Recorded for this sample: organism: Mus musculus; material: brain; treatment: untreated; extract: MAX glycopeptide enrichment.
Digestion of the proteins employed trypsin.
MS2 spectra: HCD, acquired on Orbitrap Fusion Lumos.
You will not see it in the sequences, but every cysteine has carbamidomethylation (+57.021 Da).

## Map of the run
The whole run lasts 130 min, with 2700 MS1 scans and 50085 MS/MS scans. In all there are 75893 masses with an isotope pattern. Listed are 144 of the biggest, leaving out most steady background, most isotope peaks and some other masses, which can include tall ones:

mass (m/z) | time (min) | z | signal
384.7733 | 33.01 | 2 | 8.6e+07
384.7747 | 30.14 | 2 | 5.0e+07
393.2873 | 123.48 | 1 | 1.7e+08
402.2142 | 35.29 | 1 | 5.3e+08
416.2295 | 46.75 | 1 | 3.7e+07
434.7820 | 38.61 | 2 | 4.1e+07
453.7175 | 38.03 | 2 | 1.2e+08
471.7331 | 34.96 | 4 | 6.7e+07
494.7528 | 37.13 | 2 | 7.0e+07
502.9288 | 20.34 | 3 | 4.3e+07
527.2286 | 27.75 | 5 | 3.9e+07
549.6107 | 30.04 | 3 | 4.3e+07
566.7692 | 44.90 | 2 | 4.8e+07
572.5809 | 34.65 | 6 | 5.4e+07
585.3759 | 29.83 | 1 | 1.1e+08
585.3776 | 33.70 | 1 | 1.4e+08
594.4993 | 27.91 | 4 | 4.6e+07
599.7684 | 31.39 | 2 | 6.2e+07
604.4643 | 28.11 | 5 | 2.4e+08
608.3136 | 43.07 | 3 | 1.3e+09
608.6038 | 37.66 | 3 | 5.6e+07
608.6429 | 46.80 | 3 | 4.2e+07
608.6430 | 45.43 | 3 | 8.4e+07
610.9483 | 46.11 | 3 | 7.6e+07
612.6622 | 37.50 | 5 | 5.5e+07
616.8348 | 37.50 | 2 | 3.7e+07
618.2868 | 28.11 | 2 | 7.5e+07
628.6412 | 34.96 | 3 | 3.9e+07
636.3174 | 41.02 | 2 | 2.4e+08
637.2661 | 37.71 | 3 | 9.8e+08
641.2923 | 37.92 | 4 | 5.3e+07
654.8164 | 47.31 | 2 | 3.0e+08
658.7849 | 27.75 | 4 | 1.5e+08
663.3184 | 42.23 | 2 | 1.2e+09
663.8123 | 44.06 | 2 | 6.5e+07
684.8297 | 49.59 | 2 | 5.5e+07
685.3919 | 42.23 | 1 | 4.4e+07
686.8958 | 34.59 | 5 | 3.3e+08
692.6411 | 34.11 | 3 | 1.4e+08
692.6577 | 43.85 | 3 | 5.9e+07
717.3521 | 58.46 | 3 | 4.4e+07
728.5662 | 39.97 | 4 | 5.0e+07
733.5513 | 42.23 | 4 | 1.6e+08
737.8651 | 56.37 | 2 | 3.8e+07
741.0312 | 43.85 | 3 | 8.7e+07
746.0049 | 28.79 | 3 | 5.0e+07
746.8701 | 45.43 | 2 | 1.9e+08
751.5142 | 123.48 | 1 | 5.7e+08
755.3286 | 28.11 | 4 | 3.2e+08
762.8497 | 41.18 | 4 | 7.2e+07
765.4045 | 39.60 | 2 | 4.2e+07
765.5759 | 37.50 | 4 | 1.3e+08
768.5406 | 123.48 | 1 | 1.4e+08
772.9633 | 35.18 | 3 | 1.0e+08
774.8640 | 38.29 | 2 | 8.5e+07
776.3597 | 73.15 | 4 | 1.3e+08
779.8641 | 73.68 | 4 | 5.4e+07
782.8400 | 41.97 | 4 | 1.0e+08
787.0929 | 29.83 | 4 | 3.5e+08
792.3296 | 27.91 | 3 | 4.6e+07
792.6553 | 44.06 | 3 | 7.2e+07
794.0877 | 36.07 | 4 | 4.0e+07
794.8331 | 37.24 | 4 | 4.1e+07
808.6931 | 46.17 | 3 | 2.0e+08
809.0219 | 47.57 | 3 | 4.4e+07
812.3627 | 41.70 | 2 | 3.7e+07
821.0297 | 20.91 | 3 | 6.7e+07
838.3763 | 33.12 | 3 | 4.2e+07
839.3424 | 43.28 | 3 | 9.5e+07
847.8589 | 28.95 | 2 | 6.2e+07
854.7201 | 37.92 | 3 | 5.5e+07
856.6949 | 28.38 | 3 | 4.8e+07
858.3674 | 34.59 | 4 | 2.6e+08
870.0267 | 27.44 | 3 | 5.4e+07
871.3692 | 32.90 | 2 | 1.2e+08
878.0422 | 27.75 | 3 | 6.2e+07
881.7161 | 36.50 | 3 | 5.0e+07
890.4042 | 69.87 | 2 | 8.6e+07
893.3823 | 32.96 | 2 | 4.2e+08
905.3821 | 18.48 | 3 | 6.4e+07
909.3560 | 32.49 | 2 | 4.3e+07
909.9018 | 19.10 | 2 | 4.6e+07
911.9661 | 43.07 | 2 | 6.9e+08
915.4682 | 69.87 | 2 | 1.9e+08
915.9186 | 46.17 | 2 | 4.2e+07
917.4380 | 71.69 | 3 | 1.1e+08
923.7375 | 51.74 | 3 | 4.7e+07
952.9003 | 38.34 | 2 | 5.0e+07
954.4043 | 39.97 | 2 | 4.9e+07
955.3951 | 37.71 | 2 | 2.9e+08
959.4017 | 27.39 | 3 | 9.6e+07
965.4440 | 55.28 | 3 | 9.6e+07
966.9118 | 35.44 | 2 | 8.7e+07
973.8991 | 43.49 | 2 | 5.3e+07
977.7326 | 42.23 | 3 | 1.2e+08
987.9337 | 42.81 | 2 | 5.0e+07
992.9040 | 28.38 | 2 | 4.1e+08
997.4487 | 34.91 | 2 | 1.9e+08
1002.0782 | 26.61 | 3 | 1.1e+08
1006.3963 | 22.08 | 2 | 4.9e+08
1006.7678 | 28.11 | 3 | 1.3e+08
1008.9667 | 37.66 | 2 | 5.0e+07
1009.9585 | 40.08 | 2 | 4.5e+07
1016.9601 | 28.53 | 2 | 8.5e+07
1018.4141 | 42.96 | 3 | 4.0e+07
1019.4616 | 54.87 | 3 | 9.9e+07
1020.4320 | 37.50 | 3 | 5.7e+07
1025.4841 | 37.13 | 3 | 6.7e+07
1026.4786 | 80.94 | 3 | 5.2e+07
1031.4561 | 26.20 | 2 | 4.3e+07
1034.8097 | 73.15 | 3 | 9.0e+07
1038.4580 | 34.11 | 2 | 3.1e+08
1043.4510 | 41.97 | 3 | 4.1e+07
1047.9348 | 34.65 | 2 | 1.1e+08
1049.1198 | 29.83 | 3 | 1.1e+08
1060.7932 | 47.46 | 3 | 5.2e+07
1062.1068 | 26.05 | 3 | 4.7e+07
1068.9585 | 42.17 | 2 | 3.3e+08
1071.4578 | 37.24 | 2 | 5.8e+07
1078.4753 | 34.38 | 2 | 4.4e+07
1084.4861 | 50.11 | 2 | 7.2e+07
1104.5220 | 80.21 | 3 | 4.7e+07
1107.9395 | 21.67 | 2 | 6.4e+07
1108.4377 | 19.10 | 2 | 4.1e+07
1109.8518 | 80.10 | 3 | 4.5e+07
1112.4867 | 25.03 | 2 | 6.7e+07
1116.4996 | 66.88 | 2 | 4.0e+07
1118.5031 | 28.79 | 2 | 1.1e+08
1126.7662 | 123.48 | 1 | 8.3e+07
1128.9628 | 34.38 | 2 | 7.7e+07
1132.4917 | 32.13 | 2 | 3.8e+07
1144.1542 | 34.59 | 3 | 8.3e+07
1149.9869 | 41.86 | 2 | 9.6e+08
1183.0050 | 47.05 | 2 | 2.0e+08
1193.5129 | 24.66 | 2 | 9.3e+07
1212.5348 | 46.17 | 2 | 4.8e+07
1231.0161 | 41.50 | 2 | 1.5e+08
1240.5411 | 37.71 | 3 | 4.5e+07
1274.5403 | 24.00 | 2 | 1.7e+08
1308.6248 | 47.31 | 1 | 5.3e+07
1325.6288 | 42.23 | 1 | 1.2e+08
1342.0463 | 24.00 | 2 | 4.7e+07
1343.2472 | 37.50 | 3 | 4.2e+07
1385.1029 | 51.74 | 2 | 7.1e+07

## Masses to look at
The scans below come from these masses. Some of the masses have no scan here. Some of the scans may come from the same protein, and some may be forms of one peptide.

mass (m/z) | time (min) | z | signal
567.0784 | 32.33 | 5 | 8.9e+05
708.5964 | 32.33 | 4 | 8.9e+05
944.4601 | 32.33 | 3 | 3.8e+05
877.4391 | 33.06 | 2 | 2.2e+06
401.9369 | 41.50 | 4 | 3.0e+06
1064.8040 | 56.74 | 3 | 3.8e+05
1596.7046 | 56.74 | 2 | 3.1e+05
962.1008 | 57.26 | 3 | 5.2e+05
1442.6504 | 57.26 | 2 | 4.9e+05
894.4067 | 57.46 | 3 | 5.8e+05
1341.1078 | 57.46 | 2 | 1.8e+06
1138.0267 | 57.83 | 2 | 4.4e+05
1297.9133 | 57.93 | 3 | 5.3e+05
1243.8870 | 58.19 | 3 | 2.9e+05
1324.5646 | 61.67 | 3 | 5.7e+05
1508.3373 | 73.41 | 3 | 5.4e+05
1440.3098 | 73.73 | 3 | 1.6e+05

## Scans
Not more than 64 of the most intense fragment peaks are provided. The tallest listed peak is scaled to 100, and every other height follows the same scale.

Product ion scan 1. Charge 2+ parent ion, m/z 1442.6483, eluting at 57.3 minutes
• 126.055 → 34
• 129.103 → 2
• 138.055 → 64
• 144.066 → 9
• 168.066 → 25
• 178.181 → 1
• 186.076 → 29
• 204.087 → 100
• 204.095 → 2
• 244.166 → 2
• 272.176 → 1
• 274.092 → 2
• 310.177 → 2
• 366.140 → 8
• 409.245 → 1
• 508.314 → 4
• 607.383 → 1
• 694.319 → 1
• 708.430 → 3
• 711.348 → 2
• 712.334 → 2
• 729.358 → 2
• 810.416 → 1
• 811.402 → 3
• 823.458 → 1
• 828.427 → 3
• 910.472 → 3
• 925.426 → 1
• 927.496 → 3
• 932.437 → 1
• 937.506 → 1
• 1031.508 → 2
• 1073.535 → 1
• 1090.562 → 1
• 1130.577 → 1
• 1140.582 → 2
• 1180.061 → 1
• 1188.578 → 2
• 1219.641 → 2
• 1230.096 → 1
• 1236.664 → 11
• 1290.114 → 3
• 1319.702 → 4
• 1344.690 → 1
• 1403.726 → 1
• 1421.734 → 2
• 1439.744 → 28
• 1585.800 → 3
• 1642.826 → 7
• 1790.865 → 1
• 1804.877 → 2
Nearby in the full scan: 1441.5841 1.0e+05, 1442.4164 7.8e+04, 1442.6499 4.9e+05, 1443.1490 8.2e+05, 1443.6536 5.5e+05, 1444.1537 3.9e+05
Peak assignments: 129.103 [y1-H2O] | 138.055 [oxonium HexNAc fragment] | 144.066 [oxonium HexNAc fragment] | 168.066 [oxonium HexNAc-2H2O] | 186.076 [oxonium HexNAc-H2O] | 204.087 [oxonium HexNAc] | 272.176 [a2] | 310.177 [y2] | 366.140 [oxonium HexHexNAc] | 409.245 [y3] | 508.314 [y4] | 607.383 [y5] | 708.430 [y6] | 711.348 [b6-H2O] | 712.334 [b6-NH3] | 729.358 [b6] | 810.416 [b7-H2O] | 811.402 [b7-NH3] | 823.458 [y7] | 828.427 [b7] | 910.472 [b8-NH3] | 927.496 [b8] | 937.506 [y8] | 1073.535 [b9-NH3] | 1090.562 [b9] | 1236.664 [Y0] | 1439.744 [Y1] | 1585.800 [Y1+Fuc] | 1642.826 [Y2] | 1804.877 [Y3]
Match: WIN[Glycan:HexNAc5Hex3Fuc1]DTVVVYK, probability 0.90

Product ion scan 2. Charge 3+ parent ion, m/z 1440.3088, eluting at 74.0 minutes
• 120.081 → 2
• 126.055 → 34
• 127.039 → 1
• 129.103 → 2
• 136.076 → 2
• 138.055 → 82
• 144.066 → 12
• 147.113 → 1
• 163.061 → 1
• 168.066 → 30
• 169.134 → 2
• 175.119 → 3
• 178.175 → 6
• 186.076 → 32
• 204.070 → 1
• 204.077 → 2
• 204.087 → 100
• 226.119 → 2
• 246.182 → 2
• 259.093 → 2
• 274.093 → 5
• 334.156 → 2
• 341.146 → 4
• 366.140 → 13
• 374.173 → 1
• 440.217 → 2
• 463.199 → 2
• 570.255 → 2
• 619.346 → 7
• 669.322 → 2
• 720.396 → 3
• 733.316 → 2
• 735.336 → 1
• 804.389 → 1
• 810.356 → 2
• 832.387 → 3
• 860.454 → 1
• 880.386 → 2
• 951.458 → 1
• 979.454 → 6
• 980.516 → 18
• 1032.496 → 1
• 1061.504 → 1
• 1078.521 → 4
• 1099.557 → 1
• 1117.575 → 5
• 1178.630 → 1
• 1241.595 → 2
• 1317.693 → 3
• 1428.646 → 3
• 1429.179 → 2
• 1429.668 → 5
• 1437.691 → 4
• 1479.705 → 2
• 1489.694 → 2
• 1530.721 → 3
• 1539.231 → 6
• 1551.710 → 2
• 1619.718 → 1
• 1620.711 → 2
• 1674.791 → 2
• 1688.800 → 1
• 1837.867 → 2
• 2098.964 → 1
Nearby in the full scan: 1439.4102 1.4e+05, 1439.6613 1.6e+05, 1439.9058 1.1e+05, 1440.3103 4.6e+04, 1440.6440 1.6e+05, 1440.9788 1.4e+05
Peak assignments: 120.081 [imm(F)] | 129.103 [y1-H2O] | 136.076 [imm(Y)] | 138.055 [oxonium HexNAc fragment] | 144.066 [oxonium HexNAc fragment] | 147.113 [y1] | 168.066 [oxonium HexNAc-2H2O] | 169.134 [a2] | 186.076 [oxonium HexNAc-H2O] | 204.087 [oxonium HexNAc] | 226.119 [int(PGA)] | 246.182 [y2] | 341.146 [int(PGAD)] | 366.140 [oxonium HexHexNAc] | 374.173 [int(PFE)] | 440.217 [b5] | 570.255 [int(PGADTQ)] | 619.346 [y5] | 669.322 [b7] | 720.396 [y6] | 735.336 [int(PYTPFE)] | 804.389 [a8] | 832.387 [b8] | 951.458 [a9] | 979.454 [b9] | 980.516 [y8] | 1061.504 [b10-NH3] | 1078.521 [b10] | 1099.557 [y9-H2O] | 1117.575 [y9] | 1241.595 [b11] | 1317.693 [y11] | 1437.691 [Y0^2] | 1539.231 [Y1^2]
Match: VPGADTQYFVYSNDSIHPYTPFEVK carrying about 1445 Da of N-glycan of unsettled composition, probability 0.90

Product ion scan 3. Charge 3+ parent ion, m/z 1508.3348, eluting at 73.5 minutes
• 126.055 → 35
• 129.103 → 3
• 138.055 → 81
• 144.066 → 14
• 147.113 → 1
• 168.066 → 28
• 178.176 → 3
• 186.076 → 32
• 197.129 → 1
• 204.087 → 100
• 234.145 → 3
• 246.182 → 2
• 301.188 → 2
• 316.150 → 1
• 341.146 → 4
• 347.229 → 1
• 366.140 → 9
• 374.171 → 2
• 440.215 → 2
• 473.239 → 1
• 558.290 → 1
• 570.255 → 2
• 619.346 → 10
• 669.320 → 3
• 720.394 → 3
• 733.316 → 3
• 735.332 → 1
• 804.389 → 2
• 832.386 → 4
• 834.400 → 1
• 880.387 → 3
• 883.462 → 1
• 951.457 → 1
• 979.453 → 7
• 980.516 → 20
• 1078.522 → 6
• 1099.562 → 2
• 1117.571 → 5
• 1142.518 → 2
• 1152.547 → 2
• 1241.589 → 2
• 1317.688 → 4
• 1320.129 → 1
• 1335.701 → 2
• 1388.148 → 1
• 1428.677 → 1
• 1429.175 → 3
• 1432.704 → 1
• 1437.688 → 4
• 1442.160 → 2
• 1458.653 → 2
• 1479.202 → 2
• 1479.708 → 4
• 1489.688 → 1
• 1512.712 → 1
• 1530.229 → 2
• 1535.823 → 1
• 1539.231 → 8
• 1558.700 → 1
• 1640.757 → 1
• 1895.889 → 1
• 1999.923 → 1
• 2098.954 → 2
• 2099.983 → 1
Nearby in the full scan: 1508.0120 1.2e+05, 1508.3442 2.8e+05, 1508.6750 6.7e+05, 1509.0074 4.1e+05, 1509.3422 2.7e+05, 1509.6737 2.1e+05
Peak assignments: 129.103 [y1-H2O] | 138.055 [oxonium HexNAc fragment] | 144.066 [oxonium HexNAc fragment] | 147.113 [y1] | 168.066 [oxonium HexNAc-2H2O] | 186.076 [oxonium HexNAc-H2O] | 197.129 [b2] | 204.087 [oxonium HexNAc] | 246.182 [y2] | 316.150 [int(DSI)] | 341.146 [int(PGAD)] | 366.140 [oxonium HexHexNAc] | 374.171 [int(PFE)] | 440.215 [b5] | 473.239 [int(PFEV)] | 570.255 [int(PGADTQ)] | 619.346 [y5] | 669.320 [b7] | 720.394 [y6] | 735.332 [int(PYTPFE)] | 804.389 [a8] | 832.386 [b8] | 883.462 [y7] | 951.457 [a9] | 979.453 [b9] | 980.516 [y8] | 1078.522 [b10] | 1099.562 [y9-H2O] | 1117.571 [y9] | 1241.589 [b11] | 1317.688 [y11] | 1388.148 [y24^2] | 1432.704 [y12] | 1437.688 [Y0^2] | 1539.231 [Y1^2] | 1640.757 [Y2^2]
Match: VPGADTQYFVYSNDSIHPYTPFEVK with an N-glycan of about 1648 Da, composition not settled, taking the precursor as the M+1 isotope peak, probability 0.90

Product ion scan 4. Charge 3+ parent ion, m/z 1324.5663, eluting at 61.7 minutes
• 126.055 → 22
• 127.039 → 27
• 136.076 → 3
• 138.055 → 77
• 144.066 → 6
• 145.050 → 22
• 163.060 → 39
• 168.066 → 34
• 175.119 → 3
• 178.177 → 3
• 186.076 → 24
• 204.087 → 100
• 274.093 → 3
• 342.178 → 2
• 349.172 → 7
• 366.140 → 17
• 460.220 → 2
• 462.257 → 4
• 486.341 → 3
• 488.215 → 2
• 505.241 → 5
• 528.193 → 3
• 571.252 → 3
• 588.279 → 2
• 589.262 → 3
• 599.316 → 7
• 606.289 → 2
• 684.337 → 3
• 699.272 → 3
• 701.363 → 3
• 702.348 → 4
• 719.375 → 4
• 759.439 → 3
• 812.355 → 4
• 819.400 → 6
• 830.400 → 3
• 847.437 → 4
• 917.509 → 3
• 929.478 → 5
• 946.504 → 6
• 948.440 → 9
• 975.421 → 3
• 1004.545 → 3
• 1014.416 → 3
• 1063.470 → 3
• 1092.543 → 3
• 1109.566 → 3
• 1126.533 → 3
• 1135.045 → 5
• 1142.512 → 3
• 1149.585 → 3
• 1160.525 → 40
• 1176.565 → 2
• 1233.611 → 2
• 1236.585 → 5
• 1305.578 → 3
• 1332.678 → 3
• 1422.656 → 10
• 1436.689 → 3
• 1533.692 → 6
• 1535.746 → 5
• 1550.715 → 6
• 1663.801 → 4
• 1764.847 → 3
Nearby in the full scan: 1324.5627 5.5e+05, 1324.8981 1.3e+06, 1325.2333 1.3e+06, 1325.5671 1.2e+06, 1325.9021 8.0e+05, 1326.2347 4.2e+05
Peak assignments: 136.076 [imm(Y)] | 138.055 [oxonium HexNAc fragment] | 144.066 [oxonium HexNAc fragment] | 168.066 [oxonium HexNAc-2H2O] | 186.076 [oxonium HexNAc-H2O] | 204.087 [oxonium HexNAc] | 342.178 [b4] | 349.172 [y3] | 366.140 [oxonium HexHexNAc] | 462.257 [y4] | 488.215 [b5-NH3] | 505.241 [b5] | 528.193 [oxonium Hex2HexNAc] | 588.279 [b6-H2O] | 589.262 [b6-NH3] | 599.316 [y5] | 606.289 [b6] | 699.272 [int(PDEGYH)] | 701.363 [b7-H2O] | 702.348 [b7-NH3] | 719.375 [b7] | 819.400 [y7] | 830.400 [b8-NH3] | 847.437 [b8] | 929.478 [b9-NH3] | 946.504 [b9] | 948.440 [y8] | 1063.470 [y9] | 1092.543 [b10-NH3] | 1109.566 [b10] | 1135.045 [Y0^2] | 1142.512 [y10-H2O] | 1160.525 [y10] | 1236.585 [Y1^2] | 1305.578 [y11-H2O] | 1422.656 [y12] | 1533.692 [y13-NH3] | 1550.715 [y13] | 1663.801 [y14] | 1764.847 [y15]
Match: AGVN[Glycan:HexNAc2Hex8]YTLQVYPDEGYHISDK, probability 0.90

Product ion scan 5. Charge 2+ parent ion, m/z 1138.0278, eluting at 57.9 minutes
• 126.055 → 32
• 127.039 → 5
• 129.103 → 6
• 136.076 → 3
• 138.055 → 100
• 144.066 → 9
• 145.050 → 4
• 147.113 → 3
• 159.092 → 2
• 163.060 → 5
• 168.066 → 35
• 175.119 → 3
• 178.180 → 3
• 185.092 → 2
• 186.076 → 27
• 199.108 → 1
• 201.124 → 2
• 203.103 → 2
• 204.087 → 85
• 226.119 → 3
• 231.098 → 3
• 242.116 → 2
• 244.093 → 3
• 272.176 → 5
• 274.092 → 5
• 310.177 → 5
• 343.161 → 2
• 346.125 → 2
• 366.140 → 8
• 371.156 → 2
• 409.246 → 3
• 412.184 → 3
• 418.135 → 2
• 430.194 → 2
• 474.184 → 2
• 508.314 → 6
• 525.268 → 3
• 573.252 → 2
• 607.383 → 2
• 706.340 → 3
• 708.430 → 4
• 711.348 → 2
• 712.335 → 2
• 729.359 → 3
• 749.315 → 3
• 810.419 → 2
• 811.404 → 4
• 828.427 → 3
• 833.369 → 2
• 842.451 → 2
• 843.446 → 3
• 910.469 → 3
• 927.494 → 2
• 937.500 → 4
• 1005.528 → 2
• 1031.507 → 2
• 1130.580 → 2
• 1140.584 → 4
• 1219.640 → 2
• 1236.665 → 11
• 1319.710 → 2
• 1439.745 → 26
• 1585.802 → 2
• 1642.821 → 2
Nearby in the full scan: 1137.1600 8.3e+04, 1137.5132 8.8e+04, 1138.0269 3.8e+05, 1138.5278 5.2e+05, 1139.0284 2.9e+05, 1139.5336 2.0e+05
Peak assignments: 129.103 [y1-H2O] | 136.076 [imm(Y)] | 138.055 [oxonium HexNAc fragment] | 144.066 [oxonium HexNAc fragment] | 147.113 [y1] | 159.092 [imm(W)] | 168.066 [oxonium HexNAc-2H2O] | 186.076 [oxonium HexNAc-H2O] | 201.124 [int(TV)] | 204.087 [oxonium HexNAc] | 272.176 [a2] | 310.177 [y2] | 343.161 [int(IND)] | 366.140 [oxonium HexHexNAc] | 409.246 [y3] | 430.194 [int(NDTV)] | 508.314 [y4] | 607.383 [y5] | 708.430 [y6] | 711.348 [b6-H2O] | 712.335 [b6-NH3] | 729.359 [b6] | 810.419 [b7-H2O] | 811.404 [b7-NH3] | 828.427 [b7] | 910.469 [b8-NH3] | 927.494 [b8] | 937.500 [y8] | 1236.665 [Y0] | 1439.745 [Y1] | 1585.802 [Y1+Fuc] | 1642.821 [Y2]
Match: WINDTVVVYK with an N-glycan of about 1038 Da, composition not settled, probability 0.90

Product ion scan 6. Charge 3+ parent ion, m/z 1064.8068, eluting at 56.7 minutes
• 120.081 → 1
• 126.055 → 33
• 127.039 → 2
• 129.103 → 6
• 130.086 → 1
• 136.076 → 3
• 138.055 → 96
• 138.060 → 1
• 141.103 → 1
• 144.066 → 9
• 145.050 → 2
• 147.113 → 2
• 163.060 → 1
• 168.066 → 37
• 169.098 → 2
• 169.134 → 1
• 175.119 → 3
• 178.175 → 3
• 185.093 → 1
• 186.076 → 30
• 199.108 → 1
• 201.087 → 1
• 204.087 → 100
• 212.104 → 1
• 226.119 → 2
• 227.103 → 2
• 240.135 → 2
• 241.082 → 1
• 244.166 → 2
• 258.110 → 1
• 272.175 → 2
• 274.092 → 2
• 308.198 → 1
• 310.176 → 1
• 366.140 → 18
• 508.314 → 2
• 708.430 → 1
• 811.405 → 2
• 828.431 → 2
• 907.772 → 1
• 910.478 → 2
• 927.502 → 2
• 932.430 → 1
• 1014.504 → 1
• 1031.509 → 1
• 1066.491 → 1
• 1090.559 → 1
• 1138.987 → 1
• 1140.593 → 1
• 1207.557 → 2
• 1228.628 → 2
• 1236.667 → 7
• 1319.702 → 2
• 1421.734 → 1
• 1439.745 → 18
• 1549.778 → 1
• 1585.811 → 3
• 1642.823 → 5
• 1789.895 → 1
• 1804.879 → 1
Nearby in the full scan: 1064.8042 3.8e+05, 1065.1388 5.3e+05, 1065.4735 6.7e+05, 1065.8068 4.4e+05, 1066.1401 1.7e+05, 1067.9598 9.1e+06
Peak assignments: 129.103 [y1-H2O] | 130.086 [y1-NH3] | 136.076 [imm(Y)] | 138.055 [oxonium HexNAc fragment] | 144.066 [oxonium HexNAc fragment] | 147.113 [y1] | 168.066 [oxonium HexNAc-2H2O] | 186.076 [oxonium HexNAc-H2O] | 204.087 [oxonium HexNAc] | 272.175 [a2] | 310.176 [y2] | 366.140 [oxonium HexHexNAc] | 508.314 [y4] | 708.430 [y6] | 811.405 [b7-NH3] | 828.431 [b7] | 927.502 [b8] | 1090.559 [b9] | 1236.667 [Y0] | 1439.745 [Y1] | 1585.811 [Y1+Fuc] | 1642.823 [Y2] | 1804.879 [Y3]
Match: WINDTVVVYK plus an N-glycan near 1956 Da; its composition is open, probability 0.90

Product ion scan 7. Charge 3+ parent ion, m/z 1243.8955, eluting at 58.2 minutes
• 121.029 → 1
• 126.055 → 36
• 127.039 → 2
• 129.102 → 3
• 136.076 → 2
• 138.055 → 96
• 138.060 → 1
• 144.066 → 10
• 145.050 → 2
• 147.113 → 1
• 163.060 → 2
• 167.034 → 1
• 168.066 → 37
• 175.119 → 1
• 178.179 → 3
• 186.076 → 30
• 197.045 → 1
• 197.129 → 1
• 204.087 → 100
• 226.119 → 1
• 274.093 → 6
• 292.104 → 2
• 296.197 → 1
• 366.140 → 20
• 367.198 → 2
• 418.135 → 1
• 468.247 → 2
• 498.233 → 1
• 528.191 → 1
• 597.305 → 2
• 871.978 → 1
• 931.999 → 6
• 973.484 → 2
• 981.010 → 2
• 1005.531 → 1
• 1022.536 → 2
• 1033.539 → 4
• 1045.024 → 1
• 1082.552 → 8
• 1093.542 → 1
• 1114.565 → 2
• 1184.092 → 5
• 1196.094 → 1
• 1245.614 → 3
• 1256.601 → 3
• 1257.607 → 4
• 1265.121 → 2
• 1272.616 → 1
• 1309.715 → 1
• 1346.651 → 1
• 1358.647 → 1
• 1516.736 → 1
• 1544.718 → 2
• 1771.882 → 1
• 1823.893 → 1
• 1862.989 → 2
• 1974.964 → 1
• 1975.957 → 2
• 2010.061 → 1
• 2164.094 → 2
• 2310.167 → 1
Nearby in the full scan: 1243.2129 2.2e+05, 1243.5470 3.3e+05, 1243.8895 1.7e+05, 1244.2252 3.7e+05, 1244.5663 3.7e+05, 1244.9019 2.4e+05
Peak assignments: 129.102 [y1-H2O] | 136.076 [imm(Y)] | 138.055 [oxonium HexNAc fragment] | 144.066 [oxonium HexNAc fragment] | 147.113 [y1] | 168.066 [oxonium HexNAc-2H2O] | 186.076 [oxonium HexNAc-H2O] | 197.129 [int(PV)] | 204.087 [oxonium HexNAc] | 296.197 [int(PVV)] | 366.140 [oxonium HexHexNAc] | 367.198 [y3] | 468.247 [y4] | 498.233 [b4] | 528.191 [oxonium Hex2HexNAc] | 597.305 [b5] | 981.010 [Y0^2] | 1082.552 [Y1^2] | 1184.092 [Y2^2] | 1265.121 [Y3^2] | 2164.094 [Y1] | 2310.167 [Y1+Fuc]
Match: WDPVVPLRNESTVTGYK plus an N-glycan near 1769 Da; its composition is open, probability 0.90

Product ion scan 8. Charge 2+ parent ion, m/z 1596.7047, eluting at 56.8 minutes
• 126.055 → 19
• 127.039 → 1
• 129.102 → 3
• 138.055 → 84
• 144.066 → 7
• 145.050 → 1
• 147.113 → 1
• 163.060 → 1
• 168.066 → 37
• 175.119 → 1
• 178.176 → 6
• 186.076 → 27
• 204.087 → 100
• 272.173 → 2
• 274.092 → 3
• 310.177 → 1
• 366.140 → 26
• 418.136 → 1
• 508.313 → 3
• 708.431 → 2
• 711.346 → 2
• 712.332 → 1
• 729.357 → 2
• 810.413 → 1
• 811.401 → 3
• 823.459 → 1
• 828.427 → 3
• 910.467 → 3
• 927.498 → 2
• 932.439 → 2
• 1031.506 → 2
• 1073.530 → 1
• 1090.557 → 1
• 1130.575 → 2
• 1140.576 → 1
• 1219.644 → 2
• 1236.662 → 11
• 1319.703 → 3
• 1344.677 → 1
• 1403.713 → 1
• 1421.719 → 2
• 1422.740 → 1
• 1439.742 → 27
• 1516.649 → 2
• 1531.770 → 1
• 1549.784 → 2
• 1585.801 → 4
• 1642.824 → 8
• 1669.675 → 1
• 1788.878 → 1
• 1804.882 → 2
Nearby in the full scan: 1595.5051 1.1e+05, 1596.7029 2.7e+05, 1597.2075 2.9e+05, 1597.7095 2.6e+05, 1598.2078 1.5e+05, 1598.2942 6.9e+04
Peak assignments: 129.102 [y1-H2O] | 138.055 [oxonium HexNAc fragment] | 144.066 [oxonium HexNAc fragment] | 147.113 [y1] | 168.066 [oxonium HexNAc-2H2O] | 186.076 [oxonium HexNAc-H2O] | 204.087 [oxonium HexNAc] | 272.173 [a2] | 310.177 [y2] | 366.140 [oxonium HexHexNAc] | 508.313 [y4] | 708.431 [y6] | 711.346 [b6-H2O] | 712.332 [b6-NH3] | 729.357 [b6] | 810.413 [b7-H2O] | 811.401 [b7-NH3] | 823.459 [y7] | 828.427 [b7] | 910.467 [b8-NH3] | 927.498 [b8] | 1073.530 [b9-NH3] | 1090.557 [b9] | 1236.662 [Y0] | 1439.742 [Y1] | 1585.801 [Y1+Fuc] | 1642.824 [Y2] | 1788.878 [Y2+Fuc] | 1804.882 [Y3]
Match: WINDTVVVYK with an N-glycan of about 1956 Da, composition not settled, probability 0.90

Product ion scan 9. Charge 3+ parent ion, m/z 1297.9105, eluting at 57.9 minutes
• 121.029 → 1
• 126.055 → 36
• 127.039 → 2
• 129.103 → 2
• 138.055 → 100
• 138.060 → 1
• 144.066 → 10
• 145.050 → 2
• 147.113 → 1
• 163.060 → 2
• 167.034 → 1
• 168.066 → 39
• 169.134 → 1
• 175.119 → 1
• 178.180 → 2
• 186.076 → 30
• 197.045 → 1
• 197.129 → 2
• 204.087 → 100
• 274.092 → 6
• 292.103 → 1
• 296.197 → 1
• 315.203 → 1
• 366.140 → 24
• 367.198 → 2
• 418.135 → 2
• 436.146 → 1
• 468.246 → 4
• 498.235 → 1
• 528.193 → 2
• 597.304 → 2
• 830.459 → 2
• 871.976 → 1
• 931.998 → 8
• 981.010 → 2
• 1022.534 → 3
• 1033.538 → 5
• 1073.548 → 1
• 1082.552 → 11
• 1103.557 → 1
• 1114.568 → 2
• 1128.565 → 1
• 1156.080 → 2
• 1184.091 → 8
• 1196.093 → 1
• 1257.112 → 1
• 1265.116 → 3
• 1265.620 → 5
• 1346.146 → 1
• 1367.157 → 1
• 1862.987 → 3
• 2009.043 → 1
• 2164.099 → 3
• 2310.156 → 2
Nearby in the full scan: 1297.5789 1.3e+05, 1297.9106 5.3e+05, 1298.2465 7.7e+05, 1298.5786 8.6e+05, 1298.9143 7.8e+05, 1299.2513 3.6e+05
Peak assignments: 129.103 [y1-H2O] | 138.055 [oxonium HexNAc fragment] | 144.066 [oxonium HexNAc fragment] | 147.113 [y1] | 168.066 [oxonium HexNAc-2H2O] | 169.134 [int(PV-CO)] | 186.076 [oxonium HexNAc-H2O] | 197.129 [int(PV)] | 204.087 [oxonium HexNAc] | 296.197 [int(PVV)] | 366.140 [oxonium HexHexNAc] | 367.198 [y3] | 468.246 [y4] | 498.235 [b4] | 528.193 [oxonium Hex2HexNAc] | 597.304 [b5] | 830.459 [y15^2] | 981.010 [Y0^2] | 1082.552 [Y1^2] | 1184.091 [Y2^2] | 1257.112 [Y2+Fuc^2] | 1265.116 [Y3^2] | 1265.620 [Y3^2 isotope] | 1346.146 [Y4^2] | 2164.099 [Y1] | 2310.156 [Y1+Fuc]
Match: WDPVVPLRNESTVTGYK plus an N-glycan near 1931 Da; its composition is open, probability 0.90

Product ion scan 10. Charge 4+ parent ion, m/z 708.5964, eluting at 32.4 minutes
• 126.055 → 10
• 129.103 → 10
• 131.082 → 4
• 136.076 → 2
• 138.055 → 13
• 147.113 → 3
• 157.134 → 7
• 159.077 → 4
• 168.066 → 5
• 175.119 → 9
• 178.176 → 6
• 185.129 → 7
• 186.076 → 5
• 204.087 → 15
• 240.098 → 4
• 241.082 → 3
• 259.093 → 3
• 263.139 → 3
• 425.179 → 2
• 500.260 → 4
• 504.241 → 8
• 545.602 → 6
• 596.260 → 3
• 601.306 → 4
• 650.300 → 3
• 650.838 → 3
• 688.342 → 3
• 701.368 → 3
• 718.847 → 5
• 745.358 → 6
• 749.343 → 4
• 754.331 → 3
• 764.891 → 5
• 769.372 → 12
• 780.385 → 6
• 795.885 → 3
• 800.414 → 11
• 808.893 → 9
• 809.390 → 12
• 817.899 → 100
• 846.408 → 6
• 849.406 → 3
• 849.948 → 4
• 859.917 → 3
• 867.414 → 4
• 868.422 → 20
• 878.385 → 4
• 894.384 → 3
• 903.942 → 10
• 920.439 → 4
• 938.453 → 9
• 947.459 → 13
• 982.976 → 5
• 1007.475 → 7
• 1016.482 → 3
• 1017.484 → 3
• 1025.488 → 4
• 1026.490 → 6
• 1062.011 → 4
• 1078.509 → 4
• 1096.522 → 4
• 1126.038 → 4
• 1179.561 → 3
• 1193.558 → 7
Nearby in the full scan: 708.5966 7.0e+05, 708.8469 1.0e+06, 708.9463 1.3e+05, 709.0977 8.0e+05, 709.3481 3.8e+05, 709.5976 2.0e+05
Peak assignments: 131.082 [int(AS-CO)] | 136.076 [imm(Y)] | 157.134 [a2] | 159.077 [int(AS)] | 175.119 [y1] | 185.129 [b2] | 500.260 [y4] | 504.241 [b10-H2O^2] | 545.602 [y15^3] | 601.306 [y5] | 688.342 [y6] | 718.847 [y13^2] | 745.358 [y7] | 769.372 [y14^2] | 780.385 [b7] | 808.893 [y15-H2O^2] | 809.390 [y15-NH3^2] | 817.899 [y15^2] | 846.408 [y8] | 849.406 [b8-H2O] | 859.917 [b17-NH3^2] | 867.414 [b8] | 903.942 [y17^2] | 920.439 [b9-H2O] | 938.453 [b9] | 947.459 [y18^2] | 982.976 [y19^2] | 1007.475 [b10-H2O] | 1017.484 [y20-H2O^2] | 1025.488 [b10] | 1026.490 [y20^2] | 1062.011 [y21^2] | 1078.509 [b11-H2O] | 1096.522 [b11] | 1126.038 [y22^2] | 1179.561 [b12-H2O] | 1193.558 [y11]
Match: LAVCHQASASATPTSRPYSTGSTSTHR, probability 0.99

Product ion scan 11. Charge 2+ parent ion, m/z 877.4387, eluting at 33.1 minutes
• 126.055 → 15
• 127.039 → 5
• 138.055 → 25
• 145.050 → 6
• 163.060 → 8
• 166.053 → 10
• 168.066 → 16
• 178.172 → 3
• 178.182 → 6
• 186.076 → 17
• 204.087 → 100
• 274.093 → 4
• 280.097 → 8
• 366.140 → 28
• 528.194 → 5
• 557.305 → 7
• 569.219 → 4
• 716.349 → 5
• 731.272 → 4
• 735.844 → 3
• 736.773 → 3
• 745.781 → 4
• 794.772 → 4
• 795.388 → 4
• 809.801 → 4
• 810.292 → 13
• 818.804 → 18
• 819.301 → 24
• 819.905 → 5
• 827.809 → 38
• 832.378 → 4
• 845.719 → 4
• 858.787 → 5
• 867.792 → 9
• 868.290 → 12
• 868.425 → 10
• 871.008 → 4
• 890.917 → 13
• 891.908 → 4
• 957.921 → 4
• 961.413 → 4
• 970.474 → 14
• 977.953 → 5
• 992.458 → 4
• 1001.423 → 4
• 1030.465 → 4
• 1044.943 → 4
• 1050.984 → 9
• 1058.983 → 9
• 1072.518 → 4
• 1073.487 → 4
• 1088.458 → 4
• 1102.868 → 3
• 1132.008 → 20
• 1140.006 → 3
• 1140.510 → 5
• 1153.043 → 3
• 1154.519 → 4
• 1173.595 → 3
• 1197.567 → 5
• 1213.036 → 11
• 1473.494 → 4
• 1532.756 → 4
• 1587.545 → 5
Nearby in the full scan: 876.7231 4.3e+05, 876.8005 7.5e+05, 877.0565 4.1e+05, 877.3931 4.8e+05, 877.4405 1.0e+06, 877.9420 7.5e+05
Peak assignments: 557.305 [y5] | 735.844 [y14^2] | 819.905 [b16^2] | 868.425 [p-H2O^2] | 1173.595 [y12] | 1197.567 [b12]
Match: LAVCHQASASATPTSRP, probability 0.60

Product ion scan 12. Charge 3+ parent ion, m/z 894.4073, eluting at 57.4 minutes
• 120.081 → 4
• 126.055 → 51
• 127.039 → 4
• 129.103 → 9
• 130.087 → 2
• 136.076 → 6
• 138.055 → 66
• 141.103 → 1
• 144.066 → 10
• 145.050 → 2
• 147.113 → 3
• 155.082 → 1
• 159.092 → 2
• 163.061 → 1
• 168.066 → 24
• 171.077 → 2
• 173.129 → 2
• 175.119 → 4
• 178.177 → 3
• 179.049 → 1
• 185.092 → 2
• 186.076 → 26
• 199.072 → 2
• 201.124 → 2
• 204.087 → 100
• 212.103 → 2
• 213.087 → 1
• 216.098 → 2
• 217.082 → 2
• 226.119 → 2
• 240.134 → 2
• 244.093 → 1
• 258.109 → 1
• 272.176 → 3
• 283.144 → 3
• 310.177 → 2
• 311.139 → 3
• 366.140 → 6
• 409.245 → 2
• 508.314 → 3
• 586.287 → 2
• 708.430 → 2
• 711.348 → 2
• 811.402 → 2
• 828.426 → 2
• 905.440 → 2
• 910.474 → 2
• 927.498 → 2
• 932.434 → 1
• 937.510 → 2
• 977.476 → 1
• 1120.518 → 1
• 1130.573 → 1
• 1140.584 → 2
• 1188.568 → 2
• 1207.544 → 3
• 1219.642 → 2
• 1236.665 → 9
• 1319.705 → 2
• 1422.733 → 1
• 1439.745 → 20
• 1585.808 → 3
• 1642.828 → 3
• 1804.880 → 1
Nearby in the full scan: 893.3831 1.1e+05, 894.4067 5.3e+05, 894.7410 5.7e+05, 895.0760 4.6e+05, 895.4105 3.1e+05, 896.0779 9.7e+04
Peak assignments: 129.103 [y1-H2O] | 130.087 [y1-NH3] | 136.076 [imm(Y)] | 138.055 [oxonium HexNAc fragment] | 144.066 [oxonium HexNAc fragment] | 147.113 [y1] | 159.092 [imm(W)] | 168.066 [oxonium HexNAc-2H2O] | 173.129 [int(TV-CO)] | 186.076 [oxonium HexNAc-H2O] | 199.072 [int(DT-H2O)] | 201.124 [int(TV)] | 204.087 [oxonium HexNAc] | 217.082 [int(DT)] | 272.176 [a2] | 310.177 [y2] | 366.140 [oxonium HexHexNAc] | 409.245 [y3] | 508.314 [y4] | 708.430 [y6] | 711.348 [b6-H2O] | 811.402 [b7-NH3] | 828.426 [b7] | 910.474 [b8-NH3] | 927.498 [b8] | 1236.665 [Y0] | 1439.745 [Y1] | 1585.808 [Y1+Fuc] | 1642.828 [Y2] | 1804.880 [Y3]
Match: WIN[Glycan:HexNAc4Hex3Fuc1]DTVVVYK, probability 0.90

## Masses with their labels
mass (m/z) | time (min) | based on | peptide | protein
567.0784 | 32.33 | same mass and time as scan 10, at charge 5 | LAVCHQASASATPTSRPYSTGSTSTHR | Slc25a18
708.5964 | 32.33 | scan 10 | LAVCHQASASATPTSRPYSTGSTSTHR | Slc25a18
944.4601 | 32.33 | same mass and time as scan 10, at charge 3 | LAVCHQASASATPTSRPYSTGSTSTHR | Slc25a18
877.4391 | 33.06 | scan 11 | LAVCHQASASATPTSRP (uncertain) | Slc25a18, if the peptide is right
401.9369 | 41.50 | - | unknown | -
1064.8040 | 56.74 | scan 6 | WINDTVVVYK, glycosylated (about 1956 Da of glycan, composition uncertain) | Dpp10
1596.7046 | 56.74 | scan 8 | WINDTVVVYK carrying about 1956 Da of N-glycan of unsettled composition | Dpp10
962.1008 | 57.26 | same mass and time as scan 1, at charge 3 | WIN[Glycan:HexNAc5Hex3Fuc1]DTVVVYK | Dpp10
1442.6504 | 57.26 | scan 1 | WIN[Glycan:HexNAc5Hex3Fuc1]DTVVVYK | Dpp10
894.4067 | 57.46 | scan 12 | WIN[Glycan:HexNAc4Hex3Fuc1]DTVVVYK | Dpp10
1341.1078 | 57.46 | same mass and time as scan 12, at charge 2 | WIN[Glycan:HexNAc4Hex3Fuc1]DTVVVYK | Dpp10
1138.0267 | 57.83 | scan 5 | WINDTVVVYK carrying about 1038 Da of N-glycan of unsettled composition | Dpp10
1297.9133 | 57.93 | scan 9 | WDPVVPLRNESTVTGYK plus an N-glycan near 1931 Da; its composition is open | Cntn2
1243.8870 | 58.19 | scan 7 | WDPVVPLRNESTVTGYK with an N-glycan of about 1769 Da, composition not settled | Cntn2
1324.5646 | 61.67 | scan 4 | AGVN[Glycan:HexNAc2Hex8]YTLQVYPDEGYHISDK | Dpp10
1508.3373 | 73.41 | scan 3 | VPGADTQYFVYSNDSIHPYTPFEVK, glycosylated (about 1648 Da of glycan, composition uncertain), taking the precursor as the M+1 isotope peak | Cntn2
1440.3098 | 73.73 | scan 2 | VPGADTQYFVYSNDSIHPYTPFEVK with an N-glycan of about 1445 Da, composition not settled | Cntn2

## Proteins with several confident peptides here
- Scans 1, 4, 5, 6, 8 and 12: 2 peptides of Inactive dipeptidyl peptidase 10 (Dpp10, Q6NXK7). These scans cover residues 89-98 and 746-765 of its 797 residues.
- Scans 2, 3, 7 and 9: 2 peptides of Contactin-2 (Cntn2, Q61330). These scans cover residues 765-789 and 934-950 of its 1040 residues.